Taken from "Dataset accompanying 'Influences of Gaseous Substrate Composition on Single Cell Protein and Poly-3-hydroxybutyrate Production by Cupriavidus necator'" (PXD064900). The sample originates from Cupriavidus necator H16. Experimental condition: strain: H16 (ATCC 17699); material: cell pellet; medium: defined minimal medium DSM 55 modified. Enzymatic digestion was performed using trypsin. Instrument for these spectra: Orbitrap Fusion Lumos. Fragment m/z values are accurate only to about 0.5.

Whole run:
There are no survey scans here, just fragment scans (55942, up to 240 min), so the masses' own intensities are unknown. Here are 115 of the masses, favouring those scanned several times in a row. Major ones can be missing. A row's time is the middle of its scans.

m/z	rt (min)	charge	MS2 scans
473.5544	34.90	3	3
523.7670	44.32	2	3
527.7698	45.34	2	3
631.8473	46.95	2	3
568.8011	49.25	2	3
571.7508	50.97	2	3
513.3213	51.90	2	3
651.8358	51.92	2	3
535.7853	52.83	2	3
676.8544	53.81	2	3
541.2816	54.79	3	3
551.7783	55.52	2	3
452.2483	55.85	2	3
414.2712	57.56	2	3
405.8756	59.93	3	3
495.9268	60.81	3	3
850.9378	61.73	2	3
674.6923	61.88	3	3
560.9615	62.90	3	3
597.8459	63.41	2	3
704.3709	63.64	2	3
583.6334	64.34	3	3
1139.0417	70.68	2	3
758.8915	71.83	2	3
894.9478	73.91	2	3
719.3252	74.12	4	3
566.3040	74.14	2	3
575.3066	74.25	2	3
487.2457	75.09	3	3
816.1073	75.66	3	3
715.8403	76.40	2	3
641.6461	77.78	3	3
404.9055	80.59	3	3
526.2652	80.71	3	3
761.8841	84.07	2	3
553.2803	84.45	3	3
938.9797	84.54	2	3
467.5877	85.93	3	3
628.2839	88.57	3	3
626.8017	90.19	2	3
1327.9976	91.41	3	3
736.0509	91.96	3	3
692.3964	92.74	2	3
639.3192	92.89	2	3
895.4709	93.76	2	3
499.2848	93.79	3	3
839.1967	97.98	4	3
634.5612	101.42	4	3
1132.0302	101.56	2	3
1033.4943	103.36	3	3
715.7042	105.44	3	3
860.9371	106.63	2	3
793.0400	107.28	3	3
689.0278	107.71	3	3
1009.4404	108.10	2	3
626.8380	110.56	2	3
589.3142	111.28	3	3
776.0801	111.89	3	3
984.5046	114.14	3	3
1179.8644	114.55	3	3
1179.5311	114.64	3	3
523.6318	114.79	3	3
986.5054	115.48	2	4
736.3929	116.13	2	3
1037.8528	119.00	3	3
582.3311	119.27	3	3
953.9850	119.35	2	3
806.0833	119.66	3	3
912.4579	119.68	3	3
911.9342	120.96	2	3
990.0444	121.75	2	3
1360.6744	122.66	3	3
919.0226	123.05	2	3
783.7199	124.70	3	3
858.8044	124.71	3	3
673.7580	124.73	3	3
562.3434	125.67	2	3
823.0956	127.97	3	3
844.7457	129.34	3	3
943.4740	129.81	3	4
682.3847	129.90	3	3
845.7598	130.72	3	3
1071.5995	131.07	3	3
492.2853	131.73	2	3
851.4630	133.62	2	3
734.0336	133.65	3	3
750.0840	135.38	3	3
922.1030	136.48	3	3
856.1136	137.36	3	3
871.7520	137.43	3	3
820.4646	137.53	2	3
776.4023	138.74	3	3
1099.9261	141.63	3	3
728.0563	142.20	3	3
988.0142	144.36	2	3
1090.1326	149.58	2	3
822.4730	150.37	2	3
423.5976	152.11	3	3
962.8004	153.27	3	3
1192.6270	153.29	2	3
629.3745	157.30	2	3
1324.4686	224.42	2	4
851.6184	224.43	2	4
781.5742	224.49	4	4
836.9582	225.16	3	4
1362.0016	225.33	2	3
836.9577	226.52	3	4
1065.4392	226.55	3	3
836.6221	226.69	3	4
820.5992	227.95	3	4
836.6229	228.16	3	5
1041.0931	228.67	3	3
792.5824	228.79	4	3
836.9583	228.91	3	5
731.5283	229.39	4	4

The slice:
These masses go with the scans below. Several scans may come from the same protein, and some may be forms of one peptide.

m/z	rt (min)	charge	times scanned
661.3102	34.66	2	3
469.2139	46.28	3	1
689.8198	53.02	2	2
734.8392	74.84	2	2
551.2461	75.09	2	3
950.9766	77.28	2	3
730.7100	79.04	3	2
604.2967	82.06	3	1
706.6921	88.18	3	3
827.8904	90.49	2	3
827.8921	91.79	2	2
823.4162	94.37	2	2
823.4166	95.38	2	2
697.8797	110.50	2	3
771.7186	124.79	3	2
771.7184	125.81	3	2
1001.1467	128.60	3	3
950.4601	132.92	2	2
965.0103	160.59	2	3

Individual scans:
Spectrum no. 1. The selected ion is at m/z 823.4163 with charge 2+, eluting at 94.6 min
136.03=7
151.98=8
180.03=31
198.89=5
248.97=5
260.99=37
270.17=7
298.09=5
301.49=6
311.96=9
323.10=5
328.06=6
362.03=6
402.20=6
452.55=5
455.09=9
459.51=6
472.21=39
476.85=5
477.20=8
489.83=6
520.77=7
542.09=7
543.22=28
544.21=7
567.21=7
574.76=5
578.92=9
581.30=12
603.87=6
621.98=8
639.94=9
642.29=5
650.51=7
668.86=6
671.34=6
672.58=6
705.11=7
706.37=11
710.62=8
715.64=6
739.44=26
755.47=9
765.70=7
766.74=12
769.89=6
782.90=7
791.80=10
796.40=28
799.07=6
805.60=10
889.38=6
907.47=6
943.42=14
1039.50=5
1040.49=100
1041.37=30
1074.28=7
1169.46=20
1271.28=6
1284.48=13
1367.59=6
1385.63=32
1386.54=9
Best match: LM[Oxidation]TDEPFGPVAPVTR
Reliability: almost certain
Protein: NAD-dependent succinate-semialdehyde dehydrogenase (gabD4, Q0JZI5)
What each peak is: 472.21 -> y4+, 543.22 -> y5+, 642.29 -> y6+, 739.44 -> y7+, 796.40 -> y8+, 943.42 -> y9+, 1040.49 -> y10+, 520.77 -> y10++, 1169.46 -> y11+, 1284.48 -> y12+, 1385.63 -> y13+, 766.74 -> y14++, 260.99 -> b2+, 362.03 -> b3+, 477.20 -> b4+, 455.09 -> y4-NH3+, 1367.59 -> y13-H2O+, 889.38 -> b8-H2O+, 544.21 -> y5+ 13C, 1041.37 -> y10+ 13C, 1386.54 -> y13+ 13C

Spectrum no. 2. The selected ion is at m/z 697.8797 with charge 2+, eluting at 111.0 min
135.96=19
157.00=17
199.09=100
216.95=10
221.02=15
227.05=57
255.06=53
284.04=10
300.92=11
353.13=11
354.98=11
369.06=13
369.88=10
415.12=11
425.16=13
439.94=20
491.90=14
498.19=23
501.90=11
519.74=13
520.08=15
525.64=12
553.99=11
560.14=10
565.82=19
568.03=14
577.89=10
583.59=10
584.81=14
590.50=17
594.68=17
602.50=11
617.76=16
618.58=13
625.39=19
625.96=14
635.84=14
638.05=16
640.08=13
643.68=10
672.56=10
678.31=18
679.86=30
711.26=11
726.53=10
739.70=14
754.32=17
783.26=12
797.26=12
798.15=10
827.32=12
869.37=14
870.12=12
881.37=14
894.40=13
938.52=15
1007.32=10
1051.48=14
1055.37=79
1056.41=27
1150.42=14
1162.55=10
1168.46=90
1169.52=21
Best match: IILGEDEGTLVHV
Reliability: almost certain
Protein: Uridylate kinase (pyrH, Q0KA18)
What each peak is: 255.06 -> y2+, 625.39 -> y6+, 754.32 -> y7+, 869.37 -> y8+, 1055.37 -> y10+, 1168.46 -> y11+, 584.81 -> y11++, 227.05 -> b2+, 827.32 -> b8+, 199.09 -> a2+, 498.19 -> a5+, 1056.41 -> y10+ 13C, 1169.52 -> y11+ 13C

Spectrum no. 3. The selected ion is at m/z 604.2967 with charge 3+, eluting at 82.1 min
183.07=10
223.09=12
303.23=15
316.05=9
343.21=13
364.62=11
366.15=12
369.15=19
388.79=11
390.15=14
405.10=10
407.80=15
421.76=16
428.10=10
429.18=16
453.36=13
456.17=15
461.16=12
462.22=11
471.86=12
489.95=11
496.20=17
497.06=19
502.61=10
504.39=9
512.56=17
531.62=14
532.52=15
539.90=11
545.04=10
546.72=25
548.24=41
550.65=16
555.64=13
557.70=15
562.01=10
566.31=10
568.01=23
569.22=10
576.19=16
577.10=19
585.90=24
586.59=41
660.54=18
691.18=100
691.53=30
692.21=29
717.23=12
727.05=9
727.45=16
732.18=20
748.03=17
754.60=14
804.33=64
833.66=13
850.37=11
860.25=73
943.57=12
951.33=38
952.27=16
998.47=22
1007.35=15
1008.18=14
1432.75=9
Best match: RVLSM[Oxidation]EQFLDDASQR
Reliability: almost certain
Protein: NAD-dependent succinate-semialdehyde dehydrogenase (gabD4, Q0JZI5)
What each peak is: 390.15 -> y3+, 461.16 -> y4+, 576.19 -> y5+, 691.18 -> y6+, 804.33 -> y7+, 951.33 -> y8+, 369.15 -> b3+, 456.17 -> b4+, 732.18 -> b6+, 860.25 -> b7+, 1007.35 -> b8+, 504.39 -> b8++, 421.76 -> b7-H2O++, 952.27 -> y8+ 13C

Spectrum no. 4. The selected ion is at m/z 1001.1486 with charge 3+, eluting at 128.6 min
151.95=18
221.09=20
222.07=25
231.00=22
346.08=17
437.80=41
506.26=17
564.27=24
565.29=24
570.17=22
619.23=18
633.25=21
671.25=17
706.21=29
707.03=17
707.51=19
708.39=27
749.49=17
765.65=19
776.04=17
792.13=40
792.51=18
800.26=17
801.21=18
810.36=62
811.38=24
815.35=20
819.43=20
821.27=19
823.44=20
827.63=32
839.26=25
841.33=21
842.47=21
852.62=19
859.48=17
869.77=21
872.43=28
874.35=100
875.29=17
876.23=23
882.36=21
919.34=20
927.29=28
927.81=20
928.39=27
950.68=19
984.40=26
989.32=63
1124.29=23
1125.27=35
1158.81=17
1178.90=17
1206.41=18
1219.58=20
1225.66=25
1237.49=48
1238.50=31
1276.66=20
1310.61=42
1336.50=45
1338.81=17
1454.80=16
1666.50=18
Best match: VTM[Oxidation]ELGGHSPVLVFDDADIDPAAEM[Oxidation]LAR
Reliability: highly likely
Protein: NAD-dependent succinate-semialdehyde dehydrogenase (gabD4, Q0JZI5)
What each peak is: 506.26 -> y4+, 706.21 -> y6+, 874.35 -> y8+, 437.80 -> y8++, 989.32 -> y9+, 1206.41 -> y23++, 842.47 -> y24+++, 841.33 -> b8+, 1124.29 -> b11+, 1237.49 -> b12+, 1336.50 -> b13+, 800.26 -> b15++, 950.68 -> b18++, 1219.58 -> b12-H2O+, 619.23 -> b12++ or a6+, 707.03 -> y6+ 13C, 875.29 -> y8+ 13C, 1238.50 -> b12+ 13C

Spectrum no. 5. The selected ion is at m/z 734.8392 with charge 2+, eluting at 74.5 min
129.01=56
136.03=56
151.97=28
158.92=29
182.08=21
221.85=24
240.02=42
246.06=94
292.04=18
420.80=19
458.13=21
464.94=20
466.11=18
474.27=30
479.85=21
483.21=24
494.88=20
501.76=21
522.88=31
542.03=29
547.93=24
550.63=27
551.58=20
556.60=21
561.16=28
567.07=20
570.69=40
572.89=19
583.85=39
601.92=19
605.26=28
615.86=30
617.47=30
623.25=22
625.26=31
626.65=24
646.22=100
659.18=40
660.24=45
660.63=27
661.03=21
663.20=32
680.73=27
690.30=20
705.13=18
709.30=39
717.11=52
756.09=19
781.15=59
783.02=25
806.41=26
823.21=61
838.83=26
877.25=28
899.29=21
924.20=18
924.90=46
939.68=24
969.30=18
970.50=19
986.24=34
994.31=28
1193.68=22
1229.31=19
Best match: [Gln->pyro-Glu]-QQKDYYADLDAR
Reliability: almost certain
Protein: Cell division coordinator CpoB (cpoB, Q0K7W7)
What each peak is: 246.06 -> y2+, 474.27 -> y4+, 660.24 -> y6+, 823.21 -> y7+, 986.24 -> y8+, 240.02 -> b2+, 483.21 -> b4+, 646.22 -> b5+, 969.30 -> y8-NH3+, 136.03 -> imm Y

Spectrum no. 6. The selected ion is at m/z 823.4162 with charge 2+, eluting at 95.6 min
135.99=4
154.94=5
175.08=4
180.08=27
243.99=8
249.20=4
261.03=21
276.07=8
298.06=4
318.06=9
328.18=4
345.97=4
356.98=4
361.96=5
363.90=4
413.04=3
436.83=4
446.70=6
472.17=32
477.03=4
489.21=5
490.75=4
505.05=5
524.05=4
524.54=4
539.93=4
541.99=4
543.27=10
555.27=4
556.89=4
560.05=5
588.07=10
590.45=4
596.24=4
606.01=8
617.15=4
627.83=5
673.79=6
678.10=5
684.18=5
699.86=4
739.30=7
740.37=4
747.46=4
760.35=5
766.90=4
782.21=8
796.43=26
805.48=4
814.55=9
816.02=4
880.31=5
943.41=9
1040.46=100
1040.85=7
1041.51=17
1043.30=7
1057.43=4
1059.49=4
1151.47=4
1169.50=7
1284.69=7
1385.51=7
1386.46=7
Same precursor as scan 1. Recurring here: that scan's y7+, y8+, y9+, y10+, y11+, y12+, y13+ and y14++.
Best match: LM[Oxidation]TDEPFGPVAPVTR
Reliability: almost certain
Protein: NAD-dependent succinate-semialdehyde dehydrogenase (gabD4, Q0JZI5)
What each peak is: 175.08 -> y1+, 276.07 -> y2+, 472.17 -> y4+, 543.27 -> y5+, 739.30 -> y7+, 796.43 -> y8+, 943.41 -> y9+, 1040.46 -> y10+, 1169.50 -> y11+, 1284.69 -> y12+, 1385.51 -> y13+, 766.90 -> y14++, 261.03 -> b2+, 361.96 -> b3+, 477.03 -> b4+, 606.01 -> b5+, 1151.47 -> y11-H2O+, 243.99 -> b2-NH3+, 588.07 -> b5-H2O+, 814.55 -> p-H2O++, 740.37 -> y7+ 13C, 1386.46 -> y13+ 13C

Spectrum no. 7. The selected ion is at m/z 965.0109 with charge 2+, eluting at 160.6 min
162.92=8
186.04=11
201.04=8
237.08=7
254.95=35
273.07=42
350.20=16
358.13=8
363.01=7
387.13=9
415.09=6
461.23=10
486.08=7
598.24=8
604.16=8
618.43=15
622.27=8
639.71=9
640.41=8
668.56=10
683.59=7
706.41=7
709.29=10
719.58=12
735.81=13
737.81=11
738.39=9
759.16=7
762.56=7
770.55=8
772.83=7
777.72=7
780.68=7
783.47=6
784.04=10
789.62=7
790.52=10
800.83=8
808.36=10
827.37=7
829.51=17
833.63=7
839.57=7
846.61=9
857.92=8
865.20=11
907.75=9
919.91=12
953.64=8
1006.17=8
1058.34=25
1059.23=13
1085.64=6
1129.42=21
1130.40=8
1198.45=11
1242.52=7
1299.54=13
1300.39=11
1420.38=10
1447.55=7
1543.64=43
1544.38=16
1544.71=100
Best match: ANSLPFGLASYVFTNSLK
Reliability: almost certain
Protein: NAD-dependent succinate-semialdehyde dehydrogenase (gabD4, Q0JZI5)
What each peak is: 461.23 -> y4+, 709.29 -> y6+, 808.36 -> y7+, 1058.34 -> y9+, 1129.42 -> y10+, 1242.52 -> y11+, 622.27 -> y11++, 1299.54 -> y12+, 1543.64 -> y14+, 186.04 -> b2+, 273.07 -> b3+, 254.95 -> b3-H2O+, 783.47 -> b8-NH3+, 358.13 -> a4+, 1059.23 -> y9+ 13C, 1130.40 -> y10+ 13C, 1300.39 -> y12+ 13C

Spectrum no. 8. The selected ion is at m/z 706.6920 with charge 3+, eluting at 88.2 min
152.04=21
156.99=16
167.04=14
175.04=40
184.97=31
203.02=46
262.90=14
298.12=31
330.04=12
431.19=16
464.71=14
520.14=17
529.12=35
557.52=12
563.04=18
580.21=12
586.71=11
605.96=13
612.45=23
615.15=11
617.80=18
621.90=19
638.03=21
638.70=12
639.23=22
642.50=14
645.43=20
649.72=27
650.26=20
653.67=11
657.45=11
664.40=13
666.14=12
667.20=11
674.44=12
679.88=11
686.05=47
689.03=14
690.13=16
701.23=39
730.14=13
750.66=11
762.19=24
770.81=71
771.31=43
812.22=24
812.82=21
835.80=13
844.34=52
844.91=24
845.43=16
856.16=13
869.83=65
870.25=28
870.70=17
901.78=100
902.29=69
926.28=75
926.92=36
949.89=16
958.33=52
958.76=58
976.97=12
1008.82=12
Best match: TTLDM[Oxidation]QNQLEGLRQEVAR
Reliability: about even
Runners-up: TTIDM[Oxidation]QNQLEGLRQEVAR (about even)
Protein: Cell division coordinator CpoB (cpoB, Q0K7W7)
What each peak is, assuming the first: 175.04 -> y1+, 529.12 -> y9++, 649.72 -> y11++, 770.81 -> y13++, 844.34 -> y14++, 901.78 -> y15++, 958.76 -> y16++, 203.02 -> b2+, 431.19 -> b4+, 298.12 -> b3-H2O+

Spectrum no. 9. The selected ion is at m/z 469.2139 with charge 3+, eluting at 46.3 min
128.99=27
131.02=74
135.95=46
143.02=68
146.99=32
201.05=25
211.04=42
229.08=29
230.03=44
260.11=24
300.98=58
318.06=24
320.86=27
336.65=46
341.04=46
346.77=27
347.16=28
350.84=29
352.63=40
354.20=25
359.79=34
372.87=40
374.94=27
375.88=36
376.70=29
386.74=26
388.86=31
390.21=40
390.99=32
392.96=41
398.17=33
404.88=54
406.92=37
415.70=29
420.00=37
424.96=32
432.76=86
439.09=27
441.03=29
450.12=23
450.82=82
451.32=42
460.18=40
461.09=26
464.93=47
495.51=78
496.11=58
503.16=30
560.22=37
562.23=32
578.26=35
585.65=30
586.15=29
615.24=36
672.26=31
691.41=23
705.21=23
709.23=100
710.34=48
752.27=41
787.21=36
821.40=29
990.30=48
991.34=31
Best match: no peptide assigned

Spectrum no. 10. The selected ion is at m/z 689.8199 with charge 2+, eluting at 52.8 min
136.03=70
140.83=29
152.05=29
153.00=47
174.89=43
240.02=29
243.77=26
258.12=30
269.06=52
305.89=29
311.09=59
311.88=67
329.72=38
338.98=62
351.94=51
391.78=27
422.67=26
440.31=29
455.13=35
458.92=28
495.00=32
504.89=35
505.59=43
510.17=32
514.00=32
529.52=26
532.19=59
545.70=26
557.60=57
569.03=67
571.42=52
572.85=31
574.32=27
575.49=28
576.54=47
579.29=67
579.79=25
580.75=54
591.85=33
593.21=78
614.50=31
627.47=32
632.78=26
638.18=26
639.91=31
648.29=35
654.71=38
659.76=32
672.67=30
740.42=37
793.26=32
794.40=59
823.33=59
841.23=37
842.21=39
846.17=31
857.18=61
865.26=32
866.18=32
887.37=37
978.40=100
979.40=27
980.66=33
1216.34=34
Best match: no peptide assigned

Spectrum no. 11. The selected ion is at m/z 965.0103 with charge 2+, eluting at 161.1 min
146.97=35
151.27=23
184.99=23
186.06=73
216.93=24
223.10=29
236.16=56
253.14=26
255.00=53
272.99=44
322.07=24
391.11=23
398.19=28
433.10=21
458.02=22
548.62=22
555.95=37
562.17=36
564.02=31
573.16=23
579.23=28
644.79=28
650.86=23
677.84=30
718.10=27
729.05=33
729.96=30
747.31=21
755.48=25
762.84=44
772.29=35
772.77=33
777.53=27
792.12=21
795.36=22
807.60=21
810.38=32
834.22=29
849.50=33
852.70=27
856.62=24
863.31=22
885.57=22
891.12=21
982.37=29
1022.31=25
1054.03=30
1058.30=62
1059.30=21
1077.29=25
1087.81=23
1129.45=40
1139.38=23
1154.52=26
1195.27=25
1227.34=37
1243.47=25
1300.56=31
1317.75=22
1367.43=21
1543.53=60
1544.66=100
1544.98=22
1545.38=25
Same precursor as scan 7. Recurring here: scan 7's b2+, b3+, y9+, y10+ and y14+.
Best match: ANSLPFGLASYVFTNSLK
Reliability: highly likely
Protein: NAD-dependent succinate-semialdehyde dehydrogenase (gabD4, Q0JZI5)
What each peak is: 146.97 -> y1+, 562.17 -> y5+, 1058.30 -> y9+, 1129.45 -> y10+, 1543.53 -> y14+, 772.77 -> y14++, 186.06 -> b2+, 272.99 -> b3+, 863.31 -> y16-H2O++, 255.00 -> b3-H2O+, 1059.30 -> y9+ 13C

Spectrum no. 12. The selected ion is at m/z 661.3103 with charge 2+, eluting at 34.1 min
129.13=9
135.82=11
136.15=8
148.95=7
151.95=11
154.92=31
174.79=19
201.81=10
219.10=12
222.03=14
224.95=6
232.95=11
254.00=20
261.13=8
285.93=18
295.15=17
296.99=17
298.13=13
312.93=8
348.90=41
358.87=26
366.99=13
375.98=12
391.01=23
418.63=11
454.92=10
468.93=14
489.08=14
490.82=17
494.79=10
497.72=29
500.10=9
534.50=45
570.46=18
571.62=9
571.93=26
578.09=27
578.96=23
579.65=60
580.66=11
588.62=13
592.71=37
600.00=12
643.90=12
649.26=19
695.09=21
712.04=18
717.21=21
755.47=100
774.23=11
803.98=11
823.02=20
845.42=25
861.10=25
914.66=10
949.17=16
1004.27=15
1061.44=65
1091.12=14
Best match: YPGTEGAQAASNR
Reliability: almost certain
Protein: Cell division coordinator CpoB (cpoB, Q0K7W7)
What each peak is: 174.79 -> y1+, 375.98 -> y3+, 717.21 -> y7+, 774.23 -> y8+, 1004.27 -> y10+, 1061.44 -> y11+, 579.65 -> y12++, 261.13 -> b2+, 500.10 -> y5-H2O+, 232.95 -> a2+, 391.01 -> a4+

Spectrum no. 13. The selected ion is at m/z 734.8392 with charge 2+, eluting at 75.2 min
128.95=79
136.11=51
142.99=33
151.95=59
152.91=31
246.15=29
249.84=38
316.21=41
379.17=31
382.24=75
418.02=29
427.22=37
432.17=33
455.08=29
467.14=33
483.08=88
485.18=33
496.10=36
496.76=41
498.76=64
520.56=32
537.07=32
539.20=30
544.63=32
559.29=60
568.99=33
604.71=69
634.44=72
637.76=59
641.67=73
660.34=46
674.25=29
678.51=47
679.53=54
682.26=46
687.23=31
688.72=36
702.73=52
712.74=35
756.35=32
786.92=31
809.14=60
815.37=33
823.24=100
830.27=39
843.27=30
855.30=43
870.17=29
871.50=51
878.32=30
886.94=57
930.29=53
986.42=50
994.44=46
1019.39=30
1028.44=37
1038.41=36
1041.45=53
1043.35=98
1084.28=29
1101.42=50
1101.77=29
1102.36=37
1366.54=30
The same precursor as scan 5. Recurring here: scan 5's b4+, y2+, y6+, y7+ and y8+.
Best match: [Gln->pyro-Glu]-QQKDYYADLDAR
Reliability: almost certain
Protein: Cell division coordinator CpoB (cpoB, Q0K7W7)
What each peak is: 246.15 -> y2+, 660.34 -> y6+, 823.24 -> y7+, 986.42 -> y8+, 1101.42 -> y9+, 679.53 -> y11++, 483.08 -> b4+, 809.14 -> b6+, 1084.28 -> y9-NH3+, 455.08 -> a4+, 136.11 -> imm Y

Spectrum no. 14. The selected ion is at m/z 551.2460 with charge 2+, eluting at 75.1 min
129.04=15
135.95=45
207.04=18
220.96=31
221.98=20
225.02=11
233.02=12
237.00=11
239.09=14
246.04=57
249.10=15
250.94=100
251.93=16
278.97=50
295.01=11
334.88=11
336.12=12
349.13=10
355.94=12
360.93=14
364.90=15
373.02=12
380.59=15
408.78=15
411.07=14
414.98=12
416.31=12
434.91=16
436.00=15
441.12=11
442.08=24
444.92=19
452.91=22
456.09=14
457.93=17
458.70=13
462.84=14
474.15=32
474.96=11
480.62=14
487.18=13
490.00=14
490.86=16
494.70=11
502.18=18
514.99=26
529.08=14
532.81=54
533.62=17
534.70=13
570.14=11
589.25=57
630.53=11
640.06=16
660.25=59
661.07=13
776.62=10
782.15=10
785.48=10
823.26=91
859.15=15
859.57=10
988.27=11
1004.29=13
Against scan 5, the neutral mass is about 367.19 Da lighter. The peaks in common include scan 5's y2+, y4+, y6+ and y7+. Shifted by that mass: that scan's b5+ to 278.97 (b2+ here).
Best match: DYYADLDAR
Reliability: almost certain
Protein: Cell division coordinator CpoB (cpoB, Q0K7W7)
What each peak is: 246.04 -> y2+, 474.15 -> y4+, 589.25 -> y5+, 295.01 -> y5++, 660.25 -> y6+, 823.26 -> y7+, 278.97 -> b2+, 442.08 -> b3+, 250.94 -> a2+, 135.95 -> imm Y, 474.96 -> y4+ 13C, 661.07 -> y6+ 13C

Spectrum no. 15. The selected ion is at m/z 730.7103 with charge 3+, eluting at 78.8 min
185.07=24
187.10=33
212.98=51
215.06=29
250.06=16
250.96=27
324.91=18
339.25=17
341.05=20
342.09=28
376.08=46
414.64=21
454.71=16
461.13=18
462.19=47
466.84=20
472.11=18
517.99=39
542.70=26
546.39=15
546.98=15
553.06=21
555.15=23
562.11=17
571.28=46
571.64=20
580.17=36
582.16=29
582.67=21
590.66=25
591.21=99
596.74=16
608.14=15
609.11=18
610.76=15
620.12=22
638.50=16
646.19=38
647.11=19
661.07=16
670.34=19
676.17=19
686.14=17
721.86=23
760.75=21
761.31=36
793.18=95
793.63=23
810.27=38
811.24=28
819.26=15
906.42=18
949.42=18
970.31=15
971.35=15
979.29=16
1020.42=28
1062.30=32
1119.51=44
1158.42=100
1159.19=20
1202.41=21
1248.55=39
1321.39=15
Best match: TLEQVVAKYPGTEGAQAASNR
Reliability: highly likely
Protein: Cell division coordinator CpoB (cpoB, Q0K7W7)
What each peak is: 376.08 -> y3+, 517.99 -> y5+, 646.19 -> y6+, 1158.42 -> y12+, 580.17 -> y12++, 1321.39 -> y13+, 661.07 -> y13++, 761.31 -> y15++, 810.27 -> y16++, 215.06 -> b2+, 472.11 -> b4+, 571.28 -> b5+, 670.34 -> b6+, 187.10 -> a2+, 647.11 -> y6+ 13C

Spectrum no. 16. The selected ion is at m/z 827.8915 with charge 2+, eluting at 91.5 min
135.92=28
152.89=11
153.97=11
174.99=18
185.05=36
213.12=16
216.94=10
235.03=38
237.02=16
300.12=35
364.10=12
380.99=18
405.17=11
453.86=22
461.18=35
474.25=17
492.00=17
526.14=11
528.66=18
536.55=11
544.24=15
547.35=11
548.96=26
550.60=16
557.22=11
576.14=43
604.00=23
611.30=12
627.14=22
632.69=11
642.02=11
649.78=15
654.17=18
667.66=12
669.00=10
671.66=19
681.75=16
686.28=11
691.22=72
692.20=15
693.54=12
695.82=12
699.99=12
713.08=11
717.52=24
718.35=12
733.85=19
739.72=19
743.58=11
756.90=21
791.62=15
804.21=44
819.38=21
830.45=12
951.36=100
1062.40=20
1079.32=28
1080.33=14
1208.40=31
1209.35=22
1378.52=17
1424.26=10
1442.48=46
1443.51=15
Relative to scan 3, the neutral mass is about 156.10 Da lighter. The peaks in common include scan 3's y4+, y6+, y7+ and y8+. Moved by the same mass: that scan's b3+ to 213.12 (b2+ here), b4+ to 300.12 (b3+ here).
Best match: VLSM[Oxidation]EQFLDDASQR
Reliability: almost certain
Protein: NAD-dependent succinate-semialdehyde dehydrogenase (gabD4, Q0JZI5)
What each peak is: 174.99 -> y1+, 461.18 -> y4+, 691.22 -> y6+, 804.21 -> y7+, 951.36 -> y8+, 1208.40 -> y10+, 1442.48 -> y12+, 213.12 -> b2+, 300.12 -> b3+, 686.28 -> b6-H2O+, 185.05 -> a2+, 576.14 -> y5+ or b5+, 1062.40 -> b9-NH3+ or y9-NH3+, 1079.32 -> y9+ or b9+, 692.20 -> y6+ 13C, 1209.35 -> y10+ 13C, 1443.51 -> y12+ 13C

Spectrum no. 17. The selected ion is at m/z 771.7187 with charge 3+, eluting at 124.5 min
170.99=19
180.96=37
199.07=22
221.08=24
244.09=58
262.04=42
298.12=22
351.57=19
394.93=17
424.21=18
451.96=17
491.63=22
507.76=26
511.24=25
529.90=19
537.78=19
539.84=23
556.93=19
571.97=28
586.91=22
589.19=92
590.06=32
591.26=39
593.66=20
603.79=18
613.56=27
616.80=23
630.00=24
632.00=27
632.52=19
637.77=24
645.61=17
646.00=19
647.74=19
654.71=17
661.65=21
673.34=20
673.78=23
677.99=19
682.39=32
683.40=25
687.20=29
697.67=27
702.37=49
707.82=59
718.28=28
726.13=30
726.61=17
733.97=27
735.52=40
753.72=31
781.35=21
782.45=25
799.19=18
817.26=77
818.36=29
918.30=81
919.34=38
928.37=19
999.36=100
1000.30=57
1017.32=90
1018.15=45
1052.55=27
Best match: LGDKGYFFAPTVVTDLPDDSR
Reliability: almost certain
Protein: NAD-dependent succinate-semialdehyde dehydrogenase (gabD4, Q0JZI5)
What each peak is: 262.04 -> y2+, 589.19 -> y5+, 702.37 -> y6+, 351.57 -> y6++, 817.26 -> y7+, 918.30 -> y8+, 1017.32 -> y9+, 170.99 -> b2+, 781.35 -> b7+, 928.37 -> b8+, 999.36 -> b9+, 539.84 -> b10-H2O++, 590.06 -> y5+ 13C, 818.36 -> y7+ 13C, 919.34 -> y8+ 13C, 1000.30 -> b9+ 13C, 1018.15 -> y9+ 13C

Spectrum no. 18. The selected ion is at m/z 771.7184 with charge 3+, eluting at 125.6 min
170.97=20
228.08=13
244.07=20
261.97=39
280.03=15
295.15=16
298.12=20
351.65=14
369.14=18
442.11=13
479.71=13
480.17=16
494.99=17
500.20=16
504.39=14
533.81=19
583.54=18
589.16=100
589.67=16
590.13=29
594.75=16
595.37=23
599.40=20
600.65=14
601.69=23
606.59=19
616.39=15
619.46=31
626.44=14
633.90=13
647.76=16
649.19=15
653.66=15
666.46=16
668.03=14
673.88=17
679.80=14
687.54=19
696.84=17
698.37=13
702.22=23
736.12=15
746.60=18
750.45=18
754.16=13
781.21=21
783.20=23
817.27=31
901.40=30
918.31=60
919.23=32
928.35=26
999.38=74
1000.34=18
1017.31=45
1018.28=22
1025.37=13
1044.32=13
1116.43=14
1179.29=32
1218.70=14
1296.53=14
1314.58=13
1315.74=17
Same precursor as scan 17. Recurring here: scan 17's b9+, y2+, y5+, y6+, y6++, y7+, y8+ and y9+.
Best match: LGDKGYFFAPTVVTDLPDDSR
Reliability: almost certain
Protein: NAD-dependent succinate-semialdehyde dehydrogenase (gabD4, Q0JZI5)
What each peak is: 261.97 -> y2+, 589.16 -> y5+, 295.15 -> y5++, 702.22 -> y6+, 351.65 -> y6++, 817.27 -> y7+, 918.31 -> y8+, 1017.31 -> y9+, 1116.43 -> y10+, 1314.58 -> y12+, 170.97 -> b2+, 781.21 -> b7+, 928.35 -> b8+, 999.38 -> b9+, 500.20 -> b9++, 599.40 -> b11++, 1296.53 -> b12+, 698.37 -> b13++, 244.07 -> y2-H2O+, 919.23 -> y8+ 13C, 1018.28 -> y9+ 13C

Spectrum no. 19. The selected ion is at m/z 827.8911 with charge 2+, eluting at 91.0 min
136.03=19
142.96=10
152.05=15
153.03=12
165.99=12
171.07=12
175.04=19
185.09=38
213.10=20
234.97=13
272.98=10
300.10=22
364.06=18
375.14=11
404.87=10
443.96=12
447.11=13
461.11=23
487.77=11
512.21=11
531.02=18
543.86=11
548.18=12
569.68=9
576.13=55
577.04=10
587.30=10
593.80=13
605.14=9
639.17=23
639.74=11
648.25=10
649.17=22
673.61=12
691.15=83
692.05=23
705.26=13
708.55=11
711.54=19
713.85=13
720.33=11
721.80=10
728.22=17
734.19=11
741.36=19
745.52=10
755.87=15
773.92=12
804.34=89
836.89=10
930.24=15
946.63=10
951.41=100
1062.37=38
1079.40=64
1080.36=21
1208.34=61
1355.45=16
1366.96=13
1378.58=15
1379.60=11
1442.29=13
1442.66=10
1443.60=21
Same precursor as scan 16. The peaks in common include that scan's b3+, y1+, y4+, y6+, y7+, y8+, y10+ and y12+.
Best match: VLSM[Oxidation]EQFLDDASQR
Reliability: almost certain
Protein: NAD-dependent succinate-semialdehyde dehydrogenase (gabD4, Q0JZI5)
What each peak is: 175.04 -> y1+, 461.11 -> y4+, 691.15 -> y6+, 804.34 -> y7+, 951.41 -> y8+, 1079.40 -> y9+, 1208.34 -> y10+, 1355.45 -> y11+, 1442.66 -> y12+, 721.80 -> y12++, 213.10 -> b2+, 300.10 -> b3+, 447.11 -> b4+, 185.09 -> a2+, 548.18 -> a5+, 576.13 -> y5+ or b5+, 1062.37 -> b9-NH3+ or y9-NH3+, 692.05 -> y6+ 13C, 1080.36 -> y9+ 13C

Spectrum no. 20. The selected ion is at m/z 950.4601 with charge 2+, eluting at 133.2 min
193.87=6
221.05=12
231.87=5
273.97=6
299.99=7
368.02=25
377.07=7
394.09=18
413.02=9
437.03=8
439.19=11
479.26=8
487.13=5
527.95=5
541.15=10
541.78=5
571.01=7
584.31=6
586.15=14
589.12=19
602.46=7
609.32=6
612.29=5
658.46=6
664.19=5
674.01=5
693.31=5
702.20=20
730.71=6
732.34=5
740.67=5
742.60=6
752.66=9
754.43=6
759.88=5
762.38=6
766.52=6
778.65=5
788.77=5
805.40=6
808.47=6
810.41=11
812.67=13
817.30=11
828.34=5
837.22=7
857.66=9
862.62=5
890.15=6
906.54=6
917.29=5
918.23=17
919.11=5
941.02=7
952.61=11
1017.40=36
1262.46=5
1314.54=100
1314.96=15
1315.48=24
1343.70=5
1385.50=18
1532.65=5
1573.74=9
Against scan 18, this peptide measures about 413.23 Da lighter. Recurring here: that scan's y5+, y6+, y7+, y8+, y9+ and y12+. Moved by the same mass: scan 18's b7+ to 368.02 (b3+ here), b9+ to 586.15 (b5+ here).
Best match: GYFFAPTVVTDLPDDSR
Reliability: almost certain
Protein: NAD-dependent succinate-semialdehyde dehydrogenase (gabD4, Q0JZI5)
What each peak is: 377.07 -> y3+, 589.12 -> y5+, 702.20 -> y6+, 817.30 -> y7+, 918.23 -> y8+, 1017.40 -> y9+, 609.32 -> y11++, 1314.54 -> y12+, 1385.50 -> y13+, 693.31 -> y13++, 1532.65 -> y14+, 221.05 -> b2+, 368.02 -> b3+, 586.15 -> b5+, 487.13 -> a4+, 919.11 -> y8+ 13C

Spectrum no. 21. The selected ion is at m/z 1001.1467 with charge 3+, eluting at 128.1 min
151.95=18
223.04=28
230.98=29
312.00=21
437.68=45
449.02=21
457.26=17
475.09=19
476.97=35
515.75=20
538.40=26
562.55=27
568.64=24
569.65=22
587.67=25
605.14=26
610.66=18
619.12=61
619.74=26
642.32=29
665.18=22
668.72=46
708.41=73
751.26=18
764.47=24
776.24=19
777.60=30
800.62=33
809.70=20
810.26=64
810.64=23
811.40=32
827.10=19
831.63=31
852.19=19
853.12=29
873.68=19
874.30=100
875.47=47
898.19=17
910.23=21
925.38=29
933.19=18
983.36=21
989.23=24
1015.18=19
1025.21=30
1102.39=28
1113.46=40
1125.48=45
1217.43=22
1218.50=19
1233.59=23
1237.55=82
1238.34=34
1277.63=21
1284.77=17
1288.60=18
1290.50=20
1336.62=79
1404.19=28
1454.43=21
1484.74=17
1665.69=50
The same precursor as scan 4. Recurring here: that scan's b12+, b13+, y8+ and y8++.
Best match: VTM[Oxidation]ELGGHSPVLVFDDADIDPAAEM[Oxidation]LAR
Reliability: highly likely
Protein: NAD-dependent succinate-semialdehyde dehydrogenase (gabD4, Q0JZI5)
What each peak is: 874.30 -> y8+, 437.68 -> y8++, 1102.39 -> y10+, 1217.43 -> y11+, 1288.60 -> y12+, 1665.69 -> y15+, 476.97 -> b4+, 1025.21 -> b10+, 562.55 -> b11++, 1237.55 -> b12+, 619.74 -> b12++, 1336.62 -> b13+, 668.72 -> b13++, 1113.46 -> b21++, 910.23 -> b9-H2O+, 449.02 -> a4+, 989.23 -> y9+ or y18++, 875.47 -> y8+ 13C, 1218.50 -> y11+ 13C

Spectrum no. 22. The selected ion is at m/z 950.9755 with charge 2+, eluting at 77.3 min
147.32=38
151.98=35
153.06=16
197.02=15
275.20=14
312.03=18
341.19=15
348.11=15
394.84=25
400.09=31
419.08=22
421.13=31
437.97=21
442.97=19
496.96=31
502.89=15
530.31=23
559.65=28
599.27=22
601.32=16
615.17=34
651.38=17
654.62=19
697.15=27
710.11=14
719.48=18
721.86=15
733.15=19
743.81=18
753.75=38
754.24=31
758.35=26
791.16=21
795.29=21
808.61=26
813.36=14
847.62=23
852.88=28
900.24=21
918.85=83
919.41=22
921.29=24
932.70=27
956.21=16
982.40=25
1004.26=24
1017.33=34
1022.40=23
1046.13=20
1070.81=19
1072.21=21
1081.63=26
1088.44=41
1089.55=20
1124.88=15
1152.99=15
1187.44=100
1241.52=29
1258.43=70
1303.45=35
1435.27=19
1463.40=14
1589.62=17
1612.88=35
Best match: VPDAM[Oxidation]IAVANNQLESGQK
Reliability: almost certain
Protein: Cell division coordinator CpoB (cpoB, Q0K7W7)
What each peak is: 419.08 -> y4+, 1017.33 -> y9+, 1088.44 -> y10+, 1187.44 -> y11+, 1258.43 -> y12+, 1589.62 -> y15+, 852.88 -> y16++, 197.02 -> b2+, 312.03 -> b3+, 813.36 -> b8+, 1241.52 -> y12-NH3+, 697.15 -> b7-NH3+, 795.29 -> b8-H2O+, 615.17 -> a6+, 1089.55 -> y10+ 13C

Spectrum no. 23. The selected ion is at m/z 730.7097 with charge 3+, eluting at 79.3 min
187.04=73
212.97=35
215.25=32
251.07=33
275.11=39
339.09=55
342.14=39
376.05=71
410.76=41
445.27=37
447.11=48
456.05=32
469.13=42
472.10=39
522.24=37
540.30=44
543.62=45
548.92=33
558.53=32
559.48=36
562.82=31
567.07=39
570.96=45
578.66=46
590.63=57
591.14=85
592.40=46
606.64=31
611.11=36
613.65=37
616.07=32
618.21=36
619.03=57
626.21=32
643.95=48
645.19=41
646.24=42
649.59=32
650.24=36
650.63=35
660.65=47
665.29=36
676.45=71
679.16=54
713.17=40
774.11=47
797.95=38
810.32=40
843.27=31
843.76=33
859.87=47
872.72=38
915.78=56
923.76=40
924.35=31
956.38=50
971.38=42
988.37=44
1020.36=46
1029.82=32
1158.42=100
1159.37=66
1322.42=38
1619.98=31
The same precursor as scan 15. Shared peaks include scan 15's b4+, y3+, y6+, y12+ and y16++.
Best match: TLEQVVAKYPGTEGAQAASNR
Reliability: almost certain
Protein: Cell division coordinator CpoB (cpoB, Q0K7W7)
What each peak is: 376.05 -> y3+, 447.11 -> y4+, 646.24 -> y6+, 1158.42 -> y12+, 810.32 -> y16++, 859.87 -> y17++, 923.76 -> y18++, 988.37 -> y19++, 472.10 -> b4+, 872.72 -> b17++, 187.04 -> a2+, 1159.37 -> y12+ 13C

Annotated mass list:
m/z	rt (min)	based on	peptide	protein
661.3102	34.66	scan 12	YPGTEGAQAASNR	cpoB
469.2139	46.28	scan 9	unknown	-
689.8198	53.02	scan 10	unknown	-
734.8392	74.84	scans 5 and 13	[Gln->pyro-Glu]-QQKDYYADLDAR	cpoB
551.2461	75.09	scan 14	DYYADLDAR	cpoB
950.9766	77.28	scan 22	VPDAM[Oxidation]IAVANNQLESGQK	cpoB
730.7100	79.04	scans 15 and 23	TLEQVVAKYPGTEGAQAASNR	cpoB
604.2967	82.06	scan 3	RVLSM[Oxidation]EQFLDDASQR	gabD4
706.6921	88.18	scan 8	TTLDM[Oxidation]QNQLEGLRQEVAR (I or L uncertain)	cpoB
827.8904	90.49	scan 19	VLSM[Oxidation]EQFLDDASQR	gabD4
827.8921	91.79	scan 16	VLSM[Oxidation]EQFLDDASQR	gabD4
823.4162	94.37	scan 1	LM[Oxidation]TDEPFGPVAPVTR	gabD4
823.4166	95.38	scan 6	LM[Oxidation]TDEPFGPVAPVTR	gabD4
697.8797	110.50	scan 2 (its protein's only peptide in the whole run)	IILGEDEGTLVHV	pyrH (rests on one peptide)
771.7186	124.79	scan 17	LGDKGYFFAPTVVTDLPDDSR	gabD4
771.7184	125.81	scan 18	LGDKGYFFAPTVVTDLPDDSR	gabD4
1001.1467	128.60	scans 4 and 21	VTM[Oxidation]ELGGHSPVLVFDDADIDPAAEM[Oxidation]LAR	gabD4
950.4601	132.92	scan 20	GYFFAPTVVTDLPDDSR	gabD4
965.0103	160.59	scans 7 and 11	ANSLPFGLASYVFTNSLK	gabD4

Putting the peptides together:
- Scans 1, 3, 4, 6, 7, 11, 16, 17, 18, 19, 20 and 21: 7 peptides of NAD-dependent succinate-semialdehyde dehydrogenase (gabD4, Q0JZI5). These scans cover residues 246-273, 330-344, 355-390 and 401-418 of its 475 residues.
- Scans 5, 8, 12, 13, 14, 15, 22 and 23: 6 peptides of Cell division coordinator CpoB (cpoB, Q0K7W7). These scans cover residues 63-80, 98-109, 204-221 and 227-247 of its 252 residues.